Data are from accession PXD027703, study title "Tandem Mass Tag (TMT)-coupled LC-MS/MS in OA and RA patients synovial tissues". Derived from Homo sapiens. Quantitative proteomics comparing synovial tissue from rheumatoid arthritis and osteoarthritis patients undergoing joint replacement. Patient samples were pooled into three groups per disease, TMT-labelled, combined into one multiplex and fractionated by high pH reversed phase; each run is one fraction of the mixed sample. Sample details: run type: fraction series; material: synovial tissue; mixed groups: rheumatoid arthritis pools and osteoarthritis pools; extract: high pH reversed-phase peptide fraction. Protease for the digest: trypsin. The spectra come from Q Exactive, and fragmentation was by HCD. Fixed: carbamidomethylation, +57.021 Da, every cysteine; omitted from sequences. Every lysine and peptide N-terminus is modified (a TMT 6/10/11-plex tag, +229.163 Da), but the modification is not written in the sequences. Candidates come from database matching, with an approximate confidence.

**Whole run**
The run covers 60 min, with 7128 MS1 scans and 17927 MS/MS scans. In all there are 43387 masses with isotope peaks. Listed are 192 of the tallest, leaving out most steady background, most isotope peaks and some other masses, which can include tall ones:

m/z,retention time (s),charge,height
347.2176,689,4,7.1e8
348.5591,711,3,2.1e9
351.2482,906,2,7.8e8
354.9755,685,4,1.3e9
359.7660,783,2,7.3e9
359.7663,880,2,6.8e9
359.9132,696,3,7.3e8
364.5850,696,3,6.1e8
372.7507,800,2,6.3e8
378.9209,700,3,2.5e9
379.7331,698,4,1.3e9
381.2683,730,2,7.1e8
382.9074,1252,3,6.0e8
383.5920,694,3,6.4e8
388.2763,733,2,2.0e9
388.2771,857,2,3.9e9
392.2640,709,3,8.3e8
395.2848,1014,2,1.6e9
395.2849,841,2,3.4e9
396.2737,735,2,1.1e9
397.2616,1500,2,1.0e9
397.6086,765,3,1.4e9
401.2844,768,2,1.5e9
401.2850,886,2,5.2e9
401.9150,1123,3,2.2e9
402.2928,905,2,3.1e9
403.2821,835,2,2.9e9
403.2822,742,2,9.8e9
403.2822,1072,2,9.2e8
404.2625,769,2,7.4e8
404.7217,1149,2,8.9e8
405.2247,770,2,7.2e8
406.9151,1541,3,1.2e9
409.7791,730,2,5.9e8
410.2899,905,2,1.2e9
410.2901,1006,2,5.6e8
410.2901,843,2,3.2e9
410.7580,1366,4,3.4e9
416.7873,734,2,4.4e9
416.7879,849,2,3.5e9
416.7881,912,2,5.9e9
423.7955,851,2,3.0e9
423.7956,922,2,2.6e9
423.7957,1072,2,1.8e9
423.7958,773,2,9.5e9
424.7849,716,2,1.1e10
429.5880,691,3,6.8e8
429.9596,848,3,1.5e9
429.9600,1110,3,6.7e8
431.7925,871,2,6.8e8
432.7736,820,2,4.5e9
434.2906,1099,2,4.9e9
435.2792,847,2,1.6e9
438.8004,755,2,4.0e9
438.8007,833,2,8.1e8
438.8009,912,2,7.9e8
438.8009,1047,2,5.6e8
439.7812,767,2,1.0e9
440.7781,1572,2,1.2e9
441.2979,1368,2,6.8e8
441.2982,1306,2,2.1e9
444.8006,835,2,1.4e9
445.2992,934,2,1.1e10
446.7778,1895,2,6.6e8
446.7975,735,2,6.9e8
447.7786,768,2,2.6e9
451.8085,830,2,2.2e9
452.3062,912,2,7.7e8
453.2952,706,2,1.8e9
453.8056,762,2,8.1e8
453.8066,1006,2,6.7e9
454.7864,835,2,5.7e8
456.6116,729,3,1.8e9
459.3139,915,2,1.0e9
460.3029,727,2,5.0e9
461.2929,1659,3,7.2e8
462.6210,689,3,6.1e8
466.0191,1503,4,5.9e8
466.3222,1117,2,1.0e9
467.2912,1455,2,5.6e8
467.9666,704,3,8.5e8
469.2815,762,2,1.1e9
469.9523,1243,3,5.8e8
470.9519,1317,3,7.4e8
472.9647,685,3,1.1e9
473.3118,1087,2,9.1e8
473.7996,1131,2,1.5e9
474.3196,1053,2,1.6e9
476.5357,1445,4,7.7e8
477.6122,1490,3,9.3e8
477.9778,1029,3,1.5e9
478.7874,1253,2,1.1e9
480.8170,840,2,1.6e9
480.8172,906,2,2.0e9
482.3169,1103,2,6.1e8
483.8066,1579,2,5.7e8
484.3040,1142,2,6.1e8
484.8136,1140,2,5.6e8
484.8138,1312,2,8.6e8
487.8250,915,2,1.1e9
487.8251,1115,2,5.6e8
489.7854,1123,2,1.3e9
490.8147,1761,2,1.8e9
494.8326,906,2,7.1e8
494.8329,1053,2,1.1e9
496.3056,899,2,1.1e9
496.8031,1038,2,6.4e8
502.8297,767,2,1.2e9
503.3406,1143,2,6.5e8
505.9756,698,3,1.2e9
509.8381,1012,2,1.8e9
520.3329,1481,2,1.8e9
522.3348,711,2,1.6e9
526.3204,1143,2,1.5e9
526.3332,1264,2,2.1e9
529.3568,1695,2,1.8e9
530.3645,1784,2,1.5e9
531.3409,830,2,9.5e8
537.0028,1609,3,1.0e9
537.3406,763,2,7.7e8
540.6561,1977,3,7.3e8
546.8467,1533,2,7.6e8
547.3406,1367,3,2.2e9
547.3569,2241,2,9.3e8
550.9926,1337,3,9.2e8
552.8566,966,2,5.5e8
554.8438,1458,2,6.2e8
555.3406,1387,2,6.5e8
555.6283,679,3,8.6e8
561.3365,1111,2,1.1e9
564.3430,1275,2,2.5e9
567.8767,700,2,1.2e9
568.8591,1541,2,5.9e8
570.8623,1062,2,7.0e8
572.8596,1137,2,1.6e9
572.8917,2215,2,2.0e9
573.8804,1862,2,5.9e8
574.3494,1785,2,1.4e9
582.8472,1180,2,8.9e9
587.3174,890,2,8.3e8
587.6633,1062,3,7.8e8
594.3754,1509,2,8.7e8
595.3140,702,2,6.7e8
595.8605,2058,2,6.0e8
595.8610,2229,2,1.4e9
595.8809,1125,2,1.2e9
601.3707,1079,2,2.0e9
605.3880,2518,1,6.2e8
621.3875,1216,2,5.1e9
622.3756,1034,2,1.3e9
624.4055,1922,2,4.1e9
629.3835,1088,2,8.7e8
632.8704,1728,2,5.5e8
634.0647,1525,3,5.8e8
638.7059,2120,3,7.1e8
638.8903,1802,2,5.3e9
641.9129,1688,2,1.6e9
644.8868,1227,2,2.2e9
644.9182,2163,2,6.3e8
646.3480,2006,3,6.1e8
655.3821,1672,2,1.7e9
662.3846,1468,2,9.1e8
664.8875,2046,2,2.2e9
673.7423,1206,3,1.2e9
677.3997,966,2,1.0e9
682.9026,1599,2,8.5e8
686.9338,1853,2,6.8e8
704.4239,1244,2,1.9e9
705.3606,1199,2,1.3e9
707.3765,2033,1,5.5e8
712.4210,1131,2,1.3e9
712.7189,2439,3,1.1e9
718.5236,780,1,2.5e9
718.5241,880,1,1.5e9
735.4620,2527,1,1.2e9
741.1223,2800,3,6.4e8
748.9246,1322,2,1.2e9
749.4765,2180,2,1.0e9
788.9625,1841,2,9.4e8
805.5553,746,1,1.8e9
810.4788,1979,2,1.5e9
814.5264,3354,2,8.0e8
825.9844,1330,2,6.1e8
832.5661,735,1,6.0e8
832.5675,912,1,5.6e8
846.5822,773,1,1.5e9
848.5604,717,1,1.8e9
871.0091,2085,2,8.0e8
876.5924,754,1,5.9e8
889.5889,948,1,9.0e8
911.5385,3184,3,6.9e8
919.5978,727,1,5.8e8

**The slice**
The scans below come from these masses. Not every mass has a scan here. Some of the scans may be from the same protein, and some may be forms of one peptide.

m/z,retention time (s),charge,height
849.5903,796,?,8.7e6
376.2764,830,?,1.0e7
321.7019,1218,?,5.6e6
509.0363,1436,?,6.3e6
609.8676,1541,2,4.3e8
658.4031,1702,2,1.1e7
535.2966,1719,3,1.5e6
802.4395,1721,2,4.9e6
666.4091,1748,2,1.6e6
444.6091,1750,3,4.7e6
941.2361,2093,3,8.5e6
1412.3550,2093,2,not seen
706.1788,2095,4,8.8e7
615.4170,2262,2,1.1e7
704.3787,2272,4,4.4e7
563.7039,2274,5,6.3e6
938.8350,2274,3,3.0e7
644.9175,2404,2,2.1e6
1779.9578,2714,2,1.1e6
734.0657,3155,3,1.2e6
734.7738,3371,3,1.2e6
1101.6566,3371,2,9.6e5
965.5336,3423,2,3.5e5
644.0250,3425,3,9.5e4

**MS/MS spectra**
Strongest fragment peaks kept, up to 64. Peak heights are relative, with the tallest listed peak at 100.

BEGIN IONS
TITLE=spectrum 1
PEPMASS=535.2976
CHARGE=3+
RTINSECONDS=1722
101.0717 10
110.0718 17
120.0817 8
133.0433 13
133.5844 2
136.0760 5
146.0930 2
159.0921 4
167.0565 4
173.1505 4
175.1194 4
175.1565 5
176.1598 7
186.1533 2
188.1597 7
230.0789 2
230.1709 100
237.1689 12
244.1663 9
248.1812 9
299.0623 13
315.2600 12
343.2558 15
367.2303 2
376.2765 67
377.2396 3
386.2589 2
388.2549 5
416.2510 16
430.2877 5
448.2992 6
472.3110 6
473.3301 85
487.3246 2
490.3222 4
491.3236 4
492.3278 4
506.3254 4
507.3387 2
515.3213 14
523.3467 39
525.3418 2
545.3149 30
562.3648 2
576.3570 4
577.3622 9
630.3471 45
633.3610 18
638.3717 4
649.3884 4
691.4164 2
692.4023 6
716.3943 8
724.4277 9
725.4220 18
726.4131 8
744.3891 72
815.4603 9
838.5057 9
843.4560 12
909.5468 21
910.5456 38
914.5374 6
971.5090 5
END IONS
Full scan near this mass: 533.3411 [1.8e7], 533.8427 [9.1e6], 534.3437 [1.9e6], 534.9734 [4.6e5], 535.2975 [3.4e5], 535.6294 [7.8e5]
First choice: WVDNVQCPK, probability 0.99
From: Scavenger receptor cysteine-rich type 1 protein M130 (CD163, Q86VB7)
Peak annotations: {"376.28": "y1", "473.33": "y2", "237.17": "y2 2+", "633.36": "y3", "416.25": "b1", "515.32": "b2", "630.35": "b3", "744.39": "b4", "843.46": "b5", "971.51": "b6", "388.25": "a1", "487.32": "a2", "716.39": "a4", "815.46": "a5", "230.08": "internal DN", "101.07": "immonium Q", "133.04": "immonium C(cam)", "159.09": "immonium W", "230.17": "whole tag"}

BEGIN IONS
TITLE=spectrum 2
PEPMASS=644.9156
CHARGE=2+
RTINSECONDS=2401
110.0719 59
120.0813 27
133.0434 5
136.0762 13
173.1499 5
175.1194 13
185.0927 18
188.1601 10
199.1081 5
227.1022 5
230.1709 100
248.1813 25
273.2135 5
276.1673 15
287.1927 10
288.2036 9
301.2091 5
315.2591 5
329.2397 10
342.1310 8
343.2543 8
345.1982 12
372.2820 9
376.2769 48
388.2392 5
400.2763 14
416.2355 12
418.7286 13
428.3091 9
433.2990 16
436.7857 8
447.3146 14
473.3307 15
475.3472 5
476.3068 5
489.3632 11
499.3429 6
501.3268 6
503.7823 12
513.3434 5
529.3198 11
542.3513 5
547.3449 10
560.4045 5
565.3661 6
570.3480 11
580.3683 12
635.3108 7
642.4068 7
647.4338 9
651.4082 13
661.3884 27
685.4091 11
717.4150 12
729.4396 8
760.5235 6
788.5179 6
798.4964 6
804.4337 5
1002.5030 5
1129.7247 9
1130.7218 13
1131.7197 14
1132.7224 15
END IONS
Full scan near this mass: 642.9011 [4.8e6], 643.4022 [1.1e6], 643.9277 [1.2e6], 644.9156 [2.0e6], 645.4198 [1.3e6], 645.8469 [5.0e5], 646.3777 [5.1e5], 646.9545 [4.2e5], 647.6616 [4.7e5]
First choice: N[Deamidated]ALLSLAK, probability 0.99
From: Annexin A1 (ANXA1, P04083)
Peak annotations: {"376.28": "y1", "447.31": "y2", "560.40": "y3", "647.43": "y4", "760.52": "y5", "345.20": "b1", "416.24": "b2", "529.32": "b3", "642.41": "b4", "729.44": "b5", "388.24": "a2", "501.33": "a3", "230.17": "whole tag"}

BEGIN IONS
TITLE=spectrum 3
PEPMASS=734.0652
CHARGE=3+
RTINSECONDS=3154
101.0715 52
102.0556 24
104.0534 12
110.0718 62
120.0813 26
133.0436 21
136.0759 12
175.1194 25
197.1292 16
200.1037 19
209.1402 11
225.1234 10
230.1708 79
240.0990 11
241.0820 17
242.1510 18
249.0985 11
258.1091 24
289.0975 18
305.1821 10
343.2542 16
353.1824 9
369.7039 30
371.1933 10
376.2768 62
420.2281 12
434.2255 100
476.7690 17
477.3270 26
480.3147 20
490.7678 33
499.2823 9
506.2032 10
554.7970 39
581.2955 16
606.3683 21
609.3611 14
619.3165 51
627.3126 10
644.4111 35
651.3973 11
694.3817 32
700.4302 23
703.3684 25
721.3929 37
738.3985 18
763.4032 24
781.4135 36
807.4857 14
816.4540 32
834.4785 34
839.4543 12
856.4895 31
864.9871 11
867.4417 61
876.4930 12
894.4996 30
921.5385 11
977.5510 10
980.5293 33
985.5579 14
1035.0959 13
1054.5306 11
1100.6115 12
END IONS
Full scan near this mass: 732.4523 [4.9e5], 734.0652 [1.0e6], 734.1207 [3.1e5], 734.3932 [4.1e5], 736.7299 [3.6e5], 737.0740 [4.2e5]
First choice: MYGISLCQAILDETK, probability 0.99
From: Annexin A1 (ANXA1, P04083)
Peak annotations: {"376.28": "y1", "477.33": "y2", "606.37": "y3", "721.39": "y4", "834.48": "y5", "581.30": "b3", "694.38": "b4", "781.41": "b5", "894.50": "b6", "1054.53": "b7", "763.40": "b5-H2O", "876.49": "b6-H2O", "101.07": "immonium Q", "102.06": "immonium E", "104.05": "immonium M", "133.04": "immonium C(cam)", "136.08": "immonium Y", "230.17": "whole tag"}

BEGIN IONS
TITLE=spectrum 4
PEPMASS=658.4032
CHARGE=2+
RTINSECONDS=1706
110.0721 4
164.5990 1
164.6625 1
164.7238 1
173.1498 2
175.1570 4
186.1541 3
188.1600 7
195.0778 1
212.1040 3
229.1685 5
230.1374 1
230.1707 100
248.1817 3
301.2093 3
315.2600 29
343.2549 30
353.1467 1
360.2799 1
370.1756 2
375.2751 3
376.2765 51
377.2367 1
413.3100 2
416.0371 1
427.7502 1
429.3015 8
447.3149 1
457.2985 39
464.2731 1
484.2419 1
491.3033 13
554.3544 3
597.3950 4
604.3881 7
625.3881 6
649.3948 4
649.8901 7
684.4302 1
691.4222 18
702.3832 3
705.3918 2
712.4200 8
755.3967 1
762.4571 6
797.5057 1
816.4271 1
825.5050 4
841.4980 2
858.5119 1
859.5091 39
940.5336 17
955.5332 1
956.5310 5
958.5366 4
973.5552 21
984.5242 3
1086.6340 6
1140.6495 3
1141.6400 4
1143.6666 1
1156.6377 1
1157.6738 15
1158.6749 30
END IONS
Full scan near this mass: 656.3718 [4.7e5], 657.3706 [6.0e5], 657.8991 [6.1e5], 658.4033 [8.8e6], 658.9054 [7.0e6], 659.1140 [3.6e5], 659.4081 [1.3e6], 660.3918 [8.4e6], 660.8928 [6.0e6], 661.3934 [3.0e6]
First choice: INPASLDK, probability 0.99
From: Scavenger receptor cysteine-rich type 1 protein M130 (CD163, Q86VB7)
Peak annotations: {"376.28": "y1", "491.30": "y2", "604.39": "y3", "691.42": "y4", "762.46": "y5", "859.51": "y6", "973.56": "y7", "343.25": "b1", "457.30": "b2", "554.35": "b3", "625.39": "b4", "712.42": "b5", "825.51": "b6", "940.53": "b7", "841.50": "y6-H2O", "956.53": "y7-NH3", "315.26": "a1", "429.30": "a2", "597.40": "a4", "684.43": "a5", "797.51": "a6", "649.39": "precursor-H2O 2+", "649.89": "precursor-NH3 2+", "212.10": "internal NP", "370.18": "internal NPAS", "484.24": "internal PASLD", "230.17": "whole tag"}

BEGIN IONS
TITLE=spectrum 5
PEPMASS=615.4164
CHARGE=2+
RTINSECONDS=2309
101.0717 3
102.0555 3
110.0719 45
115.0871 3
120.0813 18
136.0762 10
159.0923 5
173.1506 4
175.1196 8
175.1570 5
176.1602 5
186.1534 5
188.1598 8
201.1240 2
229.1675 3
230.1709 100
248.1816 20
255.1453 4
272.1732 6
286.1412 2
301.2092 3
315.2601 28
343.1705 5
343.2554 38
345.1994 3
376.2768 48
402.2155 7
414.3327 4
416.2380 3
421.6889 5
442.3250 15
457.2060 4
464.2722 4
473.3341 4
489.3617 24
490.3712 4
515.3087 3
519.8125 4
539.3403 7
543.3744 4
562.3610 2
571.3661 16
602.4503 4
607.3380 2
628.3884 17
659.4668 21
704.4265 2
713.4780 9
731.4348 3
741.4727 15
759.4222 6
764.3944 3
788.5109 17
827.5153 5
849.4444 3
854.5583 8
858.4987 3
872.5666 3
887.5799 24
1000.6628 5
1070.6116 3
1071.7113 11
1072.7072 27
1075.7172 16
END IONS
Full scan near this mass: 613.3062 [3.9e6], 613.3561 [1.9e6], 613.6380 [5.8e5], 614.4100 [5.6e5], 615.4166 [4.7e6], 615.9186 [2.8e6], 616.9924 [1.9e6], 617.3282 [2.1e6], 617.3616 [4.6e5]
First choice: IVEGILK, probability 0.99
From: Elongin-B (ELOB, Q15370)
Peak annotations: {"376.28": "y1", "489.36": "y2", "602.45": "y3", "659.47": "y4", "788.51": "y5", "887.58": "y6", "343.26": "b1", "442.33": "b2", "571.37": "b3", "628.39": "b4", "741.47": "b5", "854.56": "b6", "315.26": "a1", "414.33": "a2", "543.37": "a3", "713.48": "a5", "286.14": "internal VEG", "102.06": "immonium E", "230.17": "whole tag"}

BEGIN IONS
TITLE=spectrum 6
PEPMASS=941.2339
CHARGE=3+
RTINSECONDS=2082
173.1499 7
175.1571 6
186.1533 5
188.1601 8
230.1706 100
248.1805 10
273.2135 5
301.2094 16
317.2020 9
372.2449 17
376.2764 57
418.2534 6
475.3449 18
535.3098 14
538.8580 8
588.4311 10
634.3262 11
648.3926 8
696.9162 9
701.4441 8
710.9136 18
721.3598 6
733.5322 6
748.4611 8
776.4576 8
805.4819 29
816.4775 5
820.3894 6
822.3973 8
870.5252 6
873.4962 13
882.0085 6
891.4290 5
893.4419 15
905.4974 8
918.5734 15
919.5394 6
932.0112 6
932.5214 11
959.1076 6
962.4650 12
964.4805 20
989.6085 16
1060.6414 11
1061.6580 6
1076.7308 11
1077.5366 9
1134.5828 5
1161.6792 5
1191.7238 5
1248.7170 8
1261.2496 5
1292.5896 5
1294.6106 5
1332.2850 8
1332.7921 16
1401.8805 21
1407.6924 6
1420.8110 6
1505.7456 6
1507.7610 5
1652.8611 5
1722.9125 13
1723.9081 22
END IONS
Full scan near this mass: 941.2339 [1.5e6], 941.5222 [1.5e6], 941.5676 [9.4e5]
First choice: AAYLQETGKPLDETLKK, probability 0.99
From: Annexin A1 (ANXA1, P04083)
Peak annotations: {"376.28": "y1", "733.53": "y2", "538.86": "y5 2+", "1191.72": "y6", "1401.88": "y8", "701.44": "y8 2+", "959.11": "y11 2+", "1261.25": "y16 2+", "301.21": "b1", "372.24": "b2", "535.31": "b3", "648.39": "b4", "776.46": "b5", "905.50": "b6", "1420.81": "b9", "710.91": "b9 2+", "873.50": "b12 2+", "273.21": "a1", "230.17": "whole tag"}
Probably co-isolated: STSESTAALGCLVK, 2+, precursor 941.52. Ions: b2 418.25, y2 475.34, y3 588.43, b4 634.33, b5 721.36, y4 748.46, y5 805.48, b7 893.44, b8 964.48, y7 989.61, y8 1060.64, b10 1134.58, y10 1248.72, b11 1294.61, b12 1407.69

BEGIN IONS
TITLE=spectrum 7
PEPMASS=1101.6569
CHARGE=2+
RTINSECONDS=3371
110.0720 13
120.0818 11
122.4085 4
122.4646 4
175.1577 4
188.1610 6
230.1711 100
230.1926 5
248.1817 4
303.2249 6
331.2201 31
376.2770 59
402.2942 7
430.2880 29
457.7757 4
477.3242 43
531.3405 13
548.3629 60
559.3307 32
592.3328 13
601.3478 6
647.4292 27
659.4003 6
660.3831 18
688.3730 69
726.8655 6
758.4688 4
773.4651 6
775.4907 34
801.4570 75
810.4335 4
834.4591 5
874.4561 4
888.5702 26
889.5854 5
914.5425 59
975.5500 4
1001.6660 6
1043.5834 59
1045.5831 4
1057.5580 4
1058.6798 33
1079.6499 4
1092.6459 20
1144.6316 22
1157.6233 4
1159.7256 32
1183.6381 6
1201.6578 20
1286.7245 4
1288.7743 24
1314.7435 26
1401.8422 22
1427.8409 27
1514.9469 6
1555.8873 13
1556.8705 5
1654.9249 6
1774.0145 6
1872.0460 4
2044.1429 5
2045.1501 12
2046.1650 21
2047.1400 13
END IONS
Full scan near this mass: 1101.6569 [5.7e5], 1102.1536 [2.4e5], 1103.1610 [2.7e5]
First choice: TVEELLETGLIQVATK, probability 0.99
From: Kinectin (KTN1, Q86UP2)
Peak annotations: {"376.28": "y1", "477.32": "y2", "548.36": "y3", "647.43": "y4", "775.49": "y5", "888.57": "y6", "1001.67": "y7", "1058.68": "y8", "1159.73": "y9", "1288.77": "y10", "1401.84": "y11", "1514.95": "y12", "331.22": "b1", "430.29": "b2", "559.33": "b3", "688.37": "b4", "801.46": "b5", "914.54": "b6", "1043.58": "b7", "1144.63": "b8", "1201.66": "b9", "1314.74": "b10", "1427.84": "b11", "1555.89": "b12", "758.47": "y5-NH3", "1183.64": "b9-H2O", "303.22": "a1", "402.29": "a2", "531.34": "a3", "660.38": "a4", "773.47": "a5", "1092.65": "precursor-H2O 2+", "230.17": "whole tag"}

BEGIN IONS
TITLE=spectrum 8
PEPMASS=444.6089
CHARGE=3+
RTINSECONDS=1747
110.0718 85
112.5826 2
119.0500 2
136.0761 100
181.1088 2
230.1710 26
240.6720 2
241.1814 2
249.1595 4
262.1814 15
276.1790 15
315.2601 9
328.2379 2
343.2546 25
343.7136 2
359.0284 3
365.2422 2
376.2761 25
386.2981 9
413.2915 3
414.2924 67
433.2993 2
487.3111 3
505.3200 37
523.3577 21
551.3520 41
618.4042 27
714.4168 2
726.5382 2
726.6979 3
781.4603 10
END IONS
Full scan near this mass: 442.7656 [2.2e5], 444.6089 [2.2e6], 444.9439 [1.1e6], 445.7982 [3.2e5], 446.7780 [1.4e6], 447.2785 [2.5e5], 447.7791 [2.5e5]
First choice: LAHYLEK, probability 0.99
From: Carnitine O-acetyltransferase (CRAT, P43155)
Peak annotations: {"376.28": "y1", "505.32": "y2", "618.40": "y3", "781.46": "y4", "343.25": "b1", "414.29": "b2", "551.35": "b3", "276.18": "b3 2+", "714.42": "b4", "487.31": "y2-H2O", "315.26": "a1", "386.30": "a2", "523.36": "a3", "110.07": "immonium H", "136.08": "immonium Y", "230.17": "whole tag"}

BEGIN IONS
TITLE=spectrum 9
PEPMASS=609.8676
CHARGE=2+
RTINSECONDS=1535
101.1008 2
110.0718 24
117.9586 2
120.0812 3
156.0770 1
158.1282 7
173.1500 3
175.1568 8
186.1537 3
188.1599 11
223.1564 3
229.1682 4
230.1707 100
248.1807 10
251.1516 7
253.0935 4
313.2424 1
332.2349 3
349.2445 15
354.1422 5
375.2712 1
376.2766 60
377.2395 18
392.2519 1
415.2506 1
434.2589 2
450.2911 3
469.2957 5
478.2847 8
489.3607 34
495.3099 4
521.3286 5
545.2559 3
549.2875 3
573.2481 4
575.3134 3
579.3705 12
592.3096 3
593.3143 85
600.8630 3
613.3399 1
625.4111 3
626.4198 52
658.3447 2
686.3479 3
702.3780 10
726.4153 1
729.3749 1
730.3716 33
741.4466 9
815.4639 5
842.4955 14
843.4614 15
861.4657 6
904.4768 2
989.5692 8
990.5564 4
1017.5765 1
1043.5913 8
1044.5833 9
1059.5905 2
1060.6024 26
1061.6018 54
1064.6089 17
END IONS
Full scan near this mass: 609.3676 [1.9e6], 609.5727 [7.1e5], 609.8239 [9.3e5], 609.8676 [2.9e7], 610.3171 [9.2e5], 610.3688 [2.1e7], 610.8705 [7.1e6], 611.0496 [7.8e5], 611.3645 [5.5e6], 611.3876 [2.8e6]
First choice: unassigned

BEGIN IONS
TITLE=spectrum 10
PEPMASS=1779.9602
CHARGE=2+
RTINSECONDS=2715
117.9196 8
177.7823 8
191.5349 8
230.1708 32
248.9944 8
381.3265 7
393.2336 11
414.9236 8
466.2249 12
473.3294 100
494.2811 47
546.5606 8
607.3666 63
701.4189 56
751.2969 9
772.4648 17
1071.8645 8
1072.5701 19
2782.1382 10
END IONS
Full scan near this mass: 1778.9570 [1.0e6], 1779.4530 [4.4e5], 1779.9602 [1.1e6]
First choice: YTLPPGVDPTQVSSSLSPEGTLTVEAPMPK via the M+2 peak, probability 0.60; alternatively none of these, probability 0.40
From: Heat shock protein beta-1 (HSPB1, P04792), if the peptide is right
Peak annotations: {"473.33": "y2", "701.42": "y4", "772.46": "y5", "393.23": "b1", "494.28": "b2", "607.37": "b3", "230.17": "whole tag"}

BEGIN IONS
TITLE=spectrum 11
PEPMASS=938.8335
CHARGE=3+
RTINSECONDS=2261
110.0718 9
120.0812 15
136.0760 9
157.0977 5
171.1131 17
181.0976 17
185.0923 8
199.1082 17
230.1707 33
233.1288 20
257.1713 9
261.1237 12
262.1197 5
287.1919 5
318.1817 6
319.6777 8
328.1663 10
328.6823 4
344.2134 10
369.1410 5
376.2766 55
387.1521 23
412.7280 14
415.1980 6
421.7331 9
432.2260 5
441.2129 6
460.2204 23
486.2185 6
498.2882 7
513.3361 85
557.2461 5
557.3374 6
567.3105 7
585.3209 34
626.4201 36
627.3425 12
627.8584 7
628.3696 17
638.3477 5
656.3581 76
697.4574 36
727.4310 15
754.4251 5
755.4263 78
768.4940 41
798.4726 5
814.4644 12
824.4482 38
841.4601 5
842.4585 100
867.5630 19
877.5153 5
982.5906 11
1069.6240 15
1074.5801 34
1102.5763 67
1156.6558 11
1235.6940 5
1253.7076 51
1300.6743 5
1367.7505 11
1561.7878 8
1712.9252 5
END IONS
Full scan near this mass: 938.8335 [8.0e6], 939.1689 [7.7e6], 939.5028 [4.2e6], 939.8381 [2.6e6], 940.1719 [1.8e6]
First choice: GGPGSAVSPYPTFNPSSDVAALHK, probability 0.99
From: Annexin A1 (ANXA1, P04083)
Peak annotations: {"376.28": "y1", "513.34": "y2", "257.17": "y2 2+", "626.42": "y3", "697.46": "y4", "768.49": "y5", "867.56": "y6", "982.59": "y7", "1069.62": "y8", "1156.66": "y9", "1253.71": "y10", "1367.75": "y11", "1712.93": "y14", "287.19": "b1", "344.21": "b2", "498.29": "b4", "585.32": "b5", "656.36": "b6", "755.43": "b7", "842.46": "b8", "1102.58": "b10", "1300.67": "b12", "1561.79": "b14", "1235.69": "y10-H2O", "567.31": "b5-H2O", "638.35": "b6-H2O", "824.45": "b8-H2O", "727.43": "a7", "814.46": "a8", "1074.58": "a10", "157.10": "internal SP-CO", "171.11": "internal AV", "181.10": "internal PT-H2O", "185.09": "internal SP", "199.11": "internal PT", "233.13": "internal PY-CO", "261.12": "internal PY", "262.12": "internal FN", "387.15": "internal PSSD", "460.22": "internal PTFN", "486.22": "internal PSSDV", "110.07": "immonium H", "120.08": "immonium F", "136.08": "immonium Y", "230.17": "whole tag"}

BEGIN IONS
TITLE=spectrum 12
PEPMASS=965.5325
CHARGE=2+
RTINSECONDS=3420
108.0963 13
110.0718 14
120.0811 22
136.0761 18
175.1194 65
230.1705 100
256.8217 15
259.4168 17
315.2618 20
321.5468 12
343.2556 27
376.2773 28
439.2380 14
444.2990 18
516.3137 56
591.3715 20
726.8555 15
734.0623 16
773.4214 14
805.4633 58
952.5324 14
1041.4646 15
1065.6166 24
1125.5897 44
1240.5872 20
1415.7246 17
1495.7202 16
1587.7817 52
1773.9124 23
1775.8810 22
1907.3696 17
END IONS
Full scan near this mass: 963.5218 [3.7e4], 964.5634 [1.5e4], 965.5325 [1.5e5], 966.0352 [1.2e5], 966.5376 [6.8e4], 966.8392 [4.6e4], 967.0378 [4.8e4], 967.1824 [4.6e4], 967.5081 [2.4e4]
First choice: ITFVDFIAYDVLER, probability 0.99
From: Glutathione S-transferase Mu 2 (GSTM2, P28161)
Peak annotations: {"175.12": "y1", "516.31": "y4", "1125.59": "y9", "1587.78": "y13", "343.26": "b1", "444.30": "b2", "591.37": "b3", "805.46": "b5", "952.53": "b6", "1065.62": "b7", "315.26": "a1", "120.08": "immonium F", "136.08": "immonium Y", "230.17": "whole tag"}

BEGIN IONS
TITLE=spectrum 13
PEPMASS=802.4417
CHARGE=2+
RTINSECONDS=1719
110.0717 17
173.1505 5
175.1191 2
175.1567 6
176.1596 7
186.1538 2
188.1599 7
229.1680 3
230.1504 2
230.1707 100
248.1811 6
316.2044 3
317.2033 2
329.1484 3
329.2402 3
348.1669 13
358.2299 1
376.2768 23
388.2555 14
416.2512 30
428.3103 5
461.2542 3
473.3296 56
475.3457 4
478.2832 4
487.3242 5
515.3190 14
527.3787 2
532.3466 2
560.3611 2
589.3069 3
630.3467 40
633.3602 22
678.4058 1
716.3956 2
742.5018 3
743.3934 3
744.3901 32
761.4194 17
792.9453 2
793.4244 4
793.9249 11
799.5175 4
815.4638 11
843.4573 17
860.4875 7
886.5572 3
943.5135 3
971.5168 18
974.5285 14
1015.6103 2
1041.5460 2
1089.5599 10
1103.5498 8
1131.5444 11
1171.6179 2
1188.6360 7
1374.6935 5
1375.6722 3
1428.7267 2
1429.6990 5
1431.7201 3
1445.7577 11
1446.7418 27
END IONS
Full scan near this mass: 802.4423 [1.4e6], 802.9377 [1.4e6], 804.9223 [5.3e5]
Same neutral mass as scan 1, at another charge and at about the same time. The peaks in common include scan 1's b2, b3, b4, b5, b6, y1, y2 and y3.
First choice: WVDNVQCPK, probability 0.99
From: Scavenger receptor cysteine-rich type 1 protein M130 (CD163, Q86VB7)
Peak annotations: {"376.28": "y1", "473.33": "y2", "633.36": "y3", "761.42": "y4", "860.49": "y5", "974.53": "y6", "1089.56": "y7", "1188.64": "y8", "416.25": "b1", "515.32": "b2", "630.35": "b3", "744.39": "b4", "843.46": "b5", "971.52": "b6", "1131.54": "b7", "388.26": "a1", "487.32": "a2", "716.40": "a4", "815.46": "a5", "1103.55": "a7", "793.92": "precursor-NH3 2+", "329.15": "internal VDN", "230.17": "whole tag"}

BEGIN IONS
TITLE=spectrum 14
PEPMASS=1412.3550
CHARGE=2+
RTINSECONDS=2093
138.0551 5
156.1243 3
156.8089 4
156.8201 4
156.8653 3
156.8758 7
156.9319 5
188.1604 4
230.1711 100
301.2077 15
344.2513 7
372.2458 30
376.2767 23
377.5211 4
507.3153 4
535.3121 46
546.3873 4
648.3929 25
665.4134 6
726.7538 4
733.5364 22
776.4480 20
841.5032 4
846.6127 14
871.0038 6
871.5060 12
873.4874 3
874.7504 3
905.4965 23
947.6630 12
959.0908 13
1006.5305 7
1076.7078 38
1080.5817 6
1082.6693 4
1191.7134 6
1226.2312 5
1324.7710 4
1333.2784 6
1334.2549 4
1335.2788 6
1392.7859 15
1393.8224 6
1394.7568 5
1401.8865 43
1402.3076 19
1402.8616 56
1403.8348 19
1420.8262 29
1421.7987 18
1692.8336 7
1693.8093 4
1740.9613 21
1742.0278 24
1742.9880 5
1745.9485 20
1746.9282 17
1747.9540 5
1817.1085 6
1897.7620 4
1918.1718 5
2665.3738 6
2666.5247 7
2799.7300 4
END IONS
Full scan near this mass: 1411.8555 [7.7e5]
First choice: AAYLQETGKPLDETLKK via the M+2 peak, probability 0.99
From: Annexin A1 (ANXA1, P04083)
Peak annotations: {"376.28": "y1", "733.54": "y2", "846.61": "y3", "947.66": "y4", "1076.71": "y5", "1191.71": "y6", "1401.89": "y8", "959.09": "y11 2+", "301.21": "b1", "372.25": "b2", "535.31": "b3", "648.39": "b4", "776.45": "b5", "905.50": "b6", "1006.53": "b7", "1420.83": "b9", "873.49": "b12 2+", "344.25": "a2", "507.32": "a3", "230.17": "whole tag"}

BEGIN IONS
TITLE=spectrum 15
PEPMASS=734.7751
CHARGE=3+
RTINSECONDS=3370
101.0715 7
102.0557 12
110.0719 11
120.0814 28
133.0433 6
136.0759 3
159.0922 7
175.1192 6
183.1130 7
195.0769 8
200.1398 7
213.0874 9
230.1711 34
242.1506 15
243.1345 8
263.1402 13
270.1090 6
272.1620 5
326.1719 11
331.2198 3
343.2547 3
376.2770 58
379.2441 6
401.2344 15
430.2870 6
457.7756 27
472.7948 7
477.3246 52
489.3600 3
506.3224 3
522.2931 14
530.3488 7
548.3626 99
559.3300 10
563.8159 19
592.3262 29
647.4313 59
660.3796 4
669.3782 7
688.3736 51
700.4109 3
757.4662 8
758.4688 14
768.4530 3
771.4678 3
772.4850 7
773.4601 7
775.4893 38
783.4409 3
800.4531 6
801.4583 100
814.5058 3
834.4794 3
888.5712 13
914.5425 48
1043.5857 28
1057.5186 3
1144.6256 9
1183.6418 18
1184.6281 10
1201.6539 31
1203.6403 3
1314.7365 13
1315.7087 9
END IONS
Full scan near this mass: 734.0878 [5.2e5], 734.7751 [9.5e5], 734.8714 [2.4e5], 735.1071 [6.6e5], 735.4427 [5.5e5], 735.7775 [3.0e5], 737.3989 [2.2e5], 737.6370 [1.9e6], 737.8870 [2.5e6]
Same neutral mass as scan 7, at another charge and at about the same time. The peaks in common include scan 7's b9, b10, y1, y2, y3, y4, y5 and y6.
First choice: TVEELLETGLIQVATK, probability 0.99
From: Kinectin (KTN1, Q86UP2)
Peak annotations: {"376.28": "y1", "477.32": "y2", "548.36": "y3", "647.43": "y4", "775.49": "y5", "888.57": "y6", "331.22": "b1", "430.29": "b2", "559.33": "b3", "688.37": "b4", "801.46": "b5", "914.54": "b6", "1043.59": "b7", "1144.63": "b8", "1201.65": "b9", "1314.74": "b10", "530.35": "y3-H2O", "758.47": "y5-NH3", "379.24": "y5-H2O 2+", "783.44": "b5-H2O", "1183.64": "b9-H2O", "660.38": "a4", "773.46": "a5", "242.15": "internal IQ", "243.13": "internal EL", "272.16": "internal TGL", "101.07": "immonium Q", "102.06": "immonium E", "230.17": "whole tag"}

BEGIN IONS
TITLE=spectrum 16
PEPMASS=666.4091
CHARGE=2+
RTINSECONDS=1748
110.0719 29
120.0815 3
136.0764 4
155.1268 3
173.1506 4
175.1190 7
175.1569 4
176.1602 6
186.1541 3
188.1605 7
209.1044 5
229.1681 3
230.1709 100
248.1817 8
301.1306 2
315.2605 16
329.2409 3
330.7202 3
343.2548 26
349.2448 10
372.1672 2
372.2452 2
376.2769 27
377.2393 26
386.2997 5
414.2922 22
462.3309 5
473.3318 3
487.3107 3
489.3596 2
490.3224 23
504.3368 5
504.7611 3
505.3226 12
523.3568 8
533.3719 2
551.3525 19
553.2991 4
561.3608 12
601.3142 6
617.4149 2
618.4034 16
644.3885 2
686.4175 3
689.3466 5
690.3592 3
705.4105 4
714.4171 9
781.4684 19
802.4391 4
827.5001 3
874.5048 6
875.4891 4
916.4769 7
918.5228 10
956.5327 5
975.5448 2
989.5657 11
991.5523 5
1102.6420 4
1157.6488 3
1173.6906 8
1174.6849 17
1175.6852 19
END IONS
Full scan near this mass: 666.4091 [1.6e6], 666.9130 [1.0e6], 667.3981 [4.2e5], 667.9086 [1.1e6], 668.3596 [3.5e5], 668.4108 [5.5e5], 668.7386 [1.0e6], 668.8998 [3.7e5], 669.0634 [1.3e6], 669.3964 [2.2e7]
Same neutral mass as scan 8, in a different charge state and at about the same time. Recurring here: that scan's b1, b2, b3, b4, y1, y2, y3 and y4.
First choice: LAHYLEK, probability 0.99
From: Carnitine O-acetyltransferase (CRAT, P43155)
Peak annotations: {"376.28": "y1", "505.32": "y2", "618.40": "y3", "781.47": "y4", "918.52": "y5", "989.57": "y6", "343.25": "b1", "414.29": "b2", "551.35": "b3", "714.42": "b4", "827.50": "b5", "487.31": "y2-H2O", "315.26": "a1", "386.30": "a2", "523.36": "a3", "686.42": "a4", "209.10": "internal AH", "301.13": "internal HY", "372.17": "internal AHY", "110.07": "immonium H", "136.08": "immonium Y", "230.17": "whole tag"}

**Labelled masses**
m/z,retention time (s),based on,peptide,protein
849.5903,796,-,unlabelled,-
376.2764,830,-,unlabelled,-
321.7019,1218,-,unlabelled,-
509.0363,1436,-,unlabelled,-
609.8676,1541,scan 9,unlabelled,-
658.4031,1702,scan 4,INPASLDK,CD163
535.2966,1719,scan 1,WVDNVQCPK,CD163
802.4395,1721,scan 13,WVDNVQCPK,CD163
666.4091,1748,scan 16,LAHYLEK,CRAT
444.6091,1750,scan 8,LAHYLEK,CRAT
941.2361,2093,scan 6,AAYLQETGKPLDETLKK,ANXA1
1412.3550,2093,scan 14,AAYLQETGKPLDETLKK via the M+2 peak,ANXA1
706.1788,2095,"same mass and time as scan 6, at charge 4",AAYLQETGKPLDETLKK,ANXA1
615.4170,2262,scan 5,IVEGILK,ELOB
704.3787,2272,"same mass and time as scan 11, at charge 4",GGPGSAVSPYPTFNPSSDVAALHK,ANXA1
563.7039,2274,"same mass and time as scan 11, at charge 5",GGPGSAVSPYPTFNPSSDVAALHK,ANXA1
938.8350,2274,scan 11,GGPGSAVSPYPTFNPSSDVAALHK,ANXA1
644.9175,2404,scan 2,N[Deamidated]ALLSLAK,ANXA1
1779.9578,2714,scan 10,YTLPPGVDPTQVSSSLSPEGTLTVEAPMPK via the M+2 peak (uncertain),"HSPB1, if the peptide is right"
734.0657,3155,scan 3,MYGISLCQAILDETK,ANXA1
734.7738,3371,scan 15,TVEELLETGLIQVATK,KTN1
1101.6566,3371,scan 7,TVEELLETGLIQVATK,KTN1
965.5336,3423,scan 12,ITFVDFIAYDVLER,GSTM2
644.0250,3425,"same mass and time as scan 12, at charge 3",ITFVDFIAYDVLER,GSTM2

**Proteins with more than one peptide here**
- Scans 1, 4 and 13: 2 peptides of Scavenger receptor cysteine-rich type 1 protein M130 (CD163, Q86VB7). These scans cover residues 875-882 and 889-897 of its 1156 residues.
- Scans 2, 3, 6, 11 and 14: 4 peptides of Annexin A1 (ANXA1, P04083). These scans cover residues 30-53, 82-98, 178-185 and 318-332 of its 346 residues.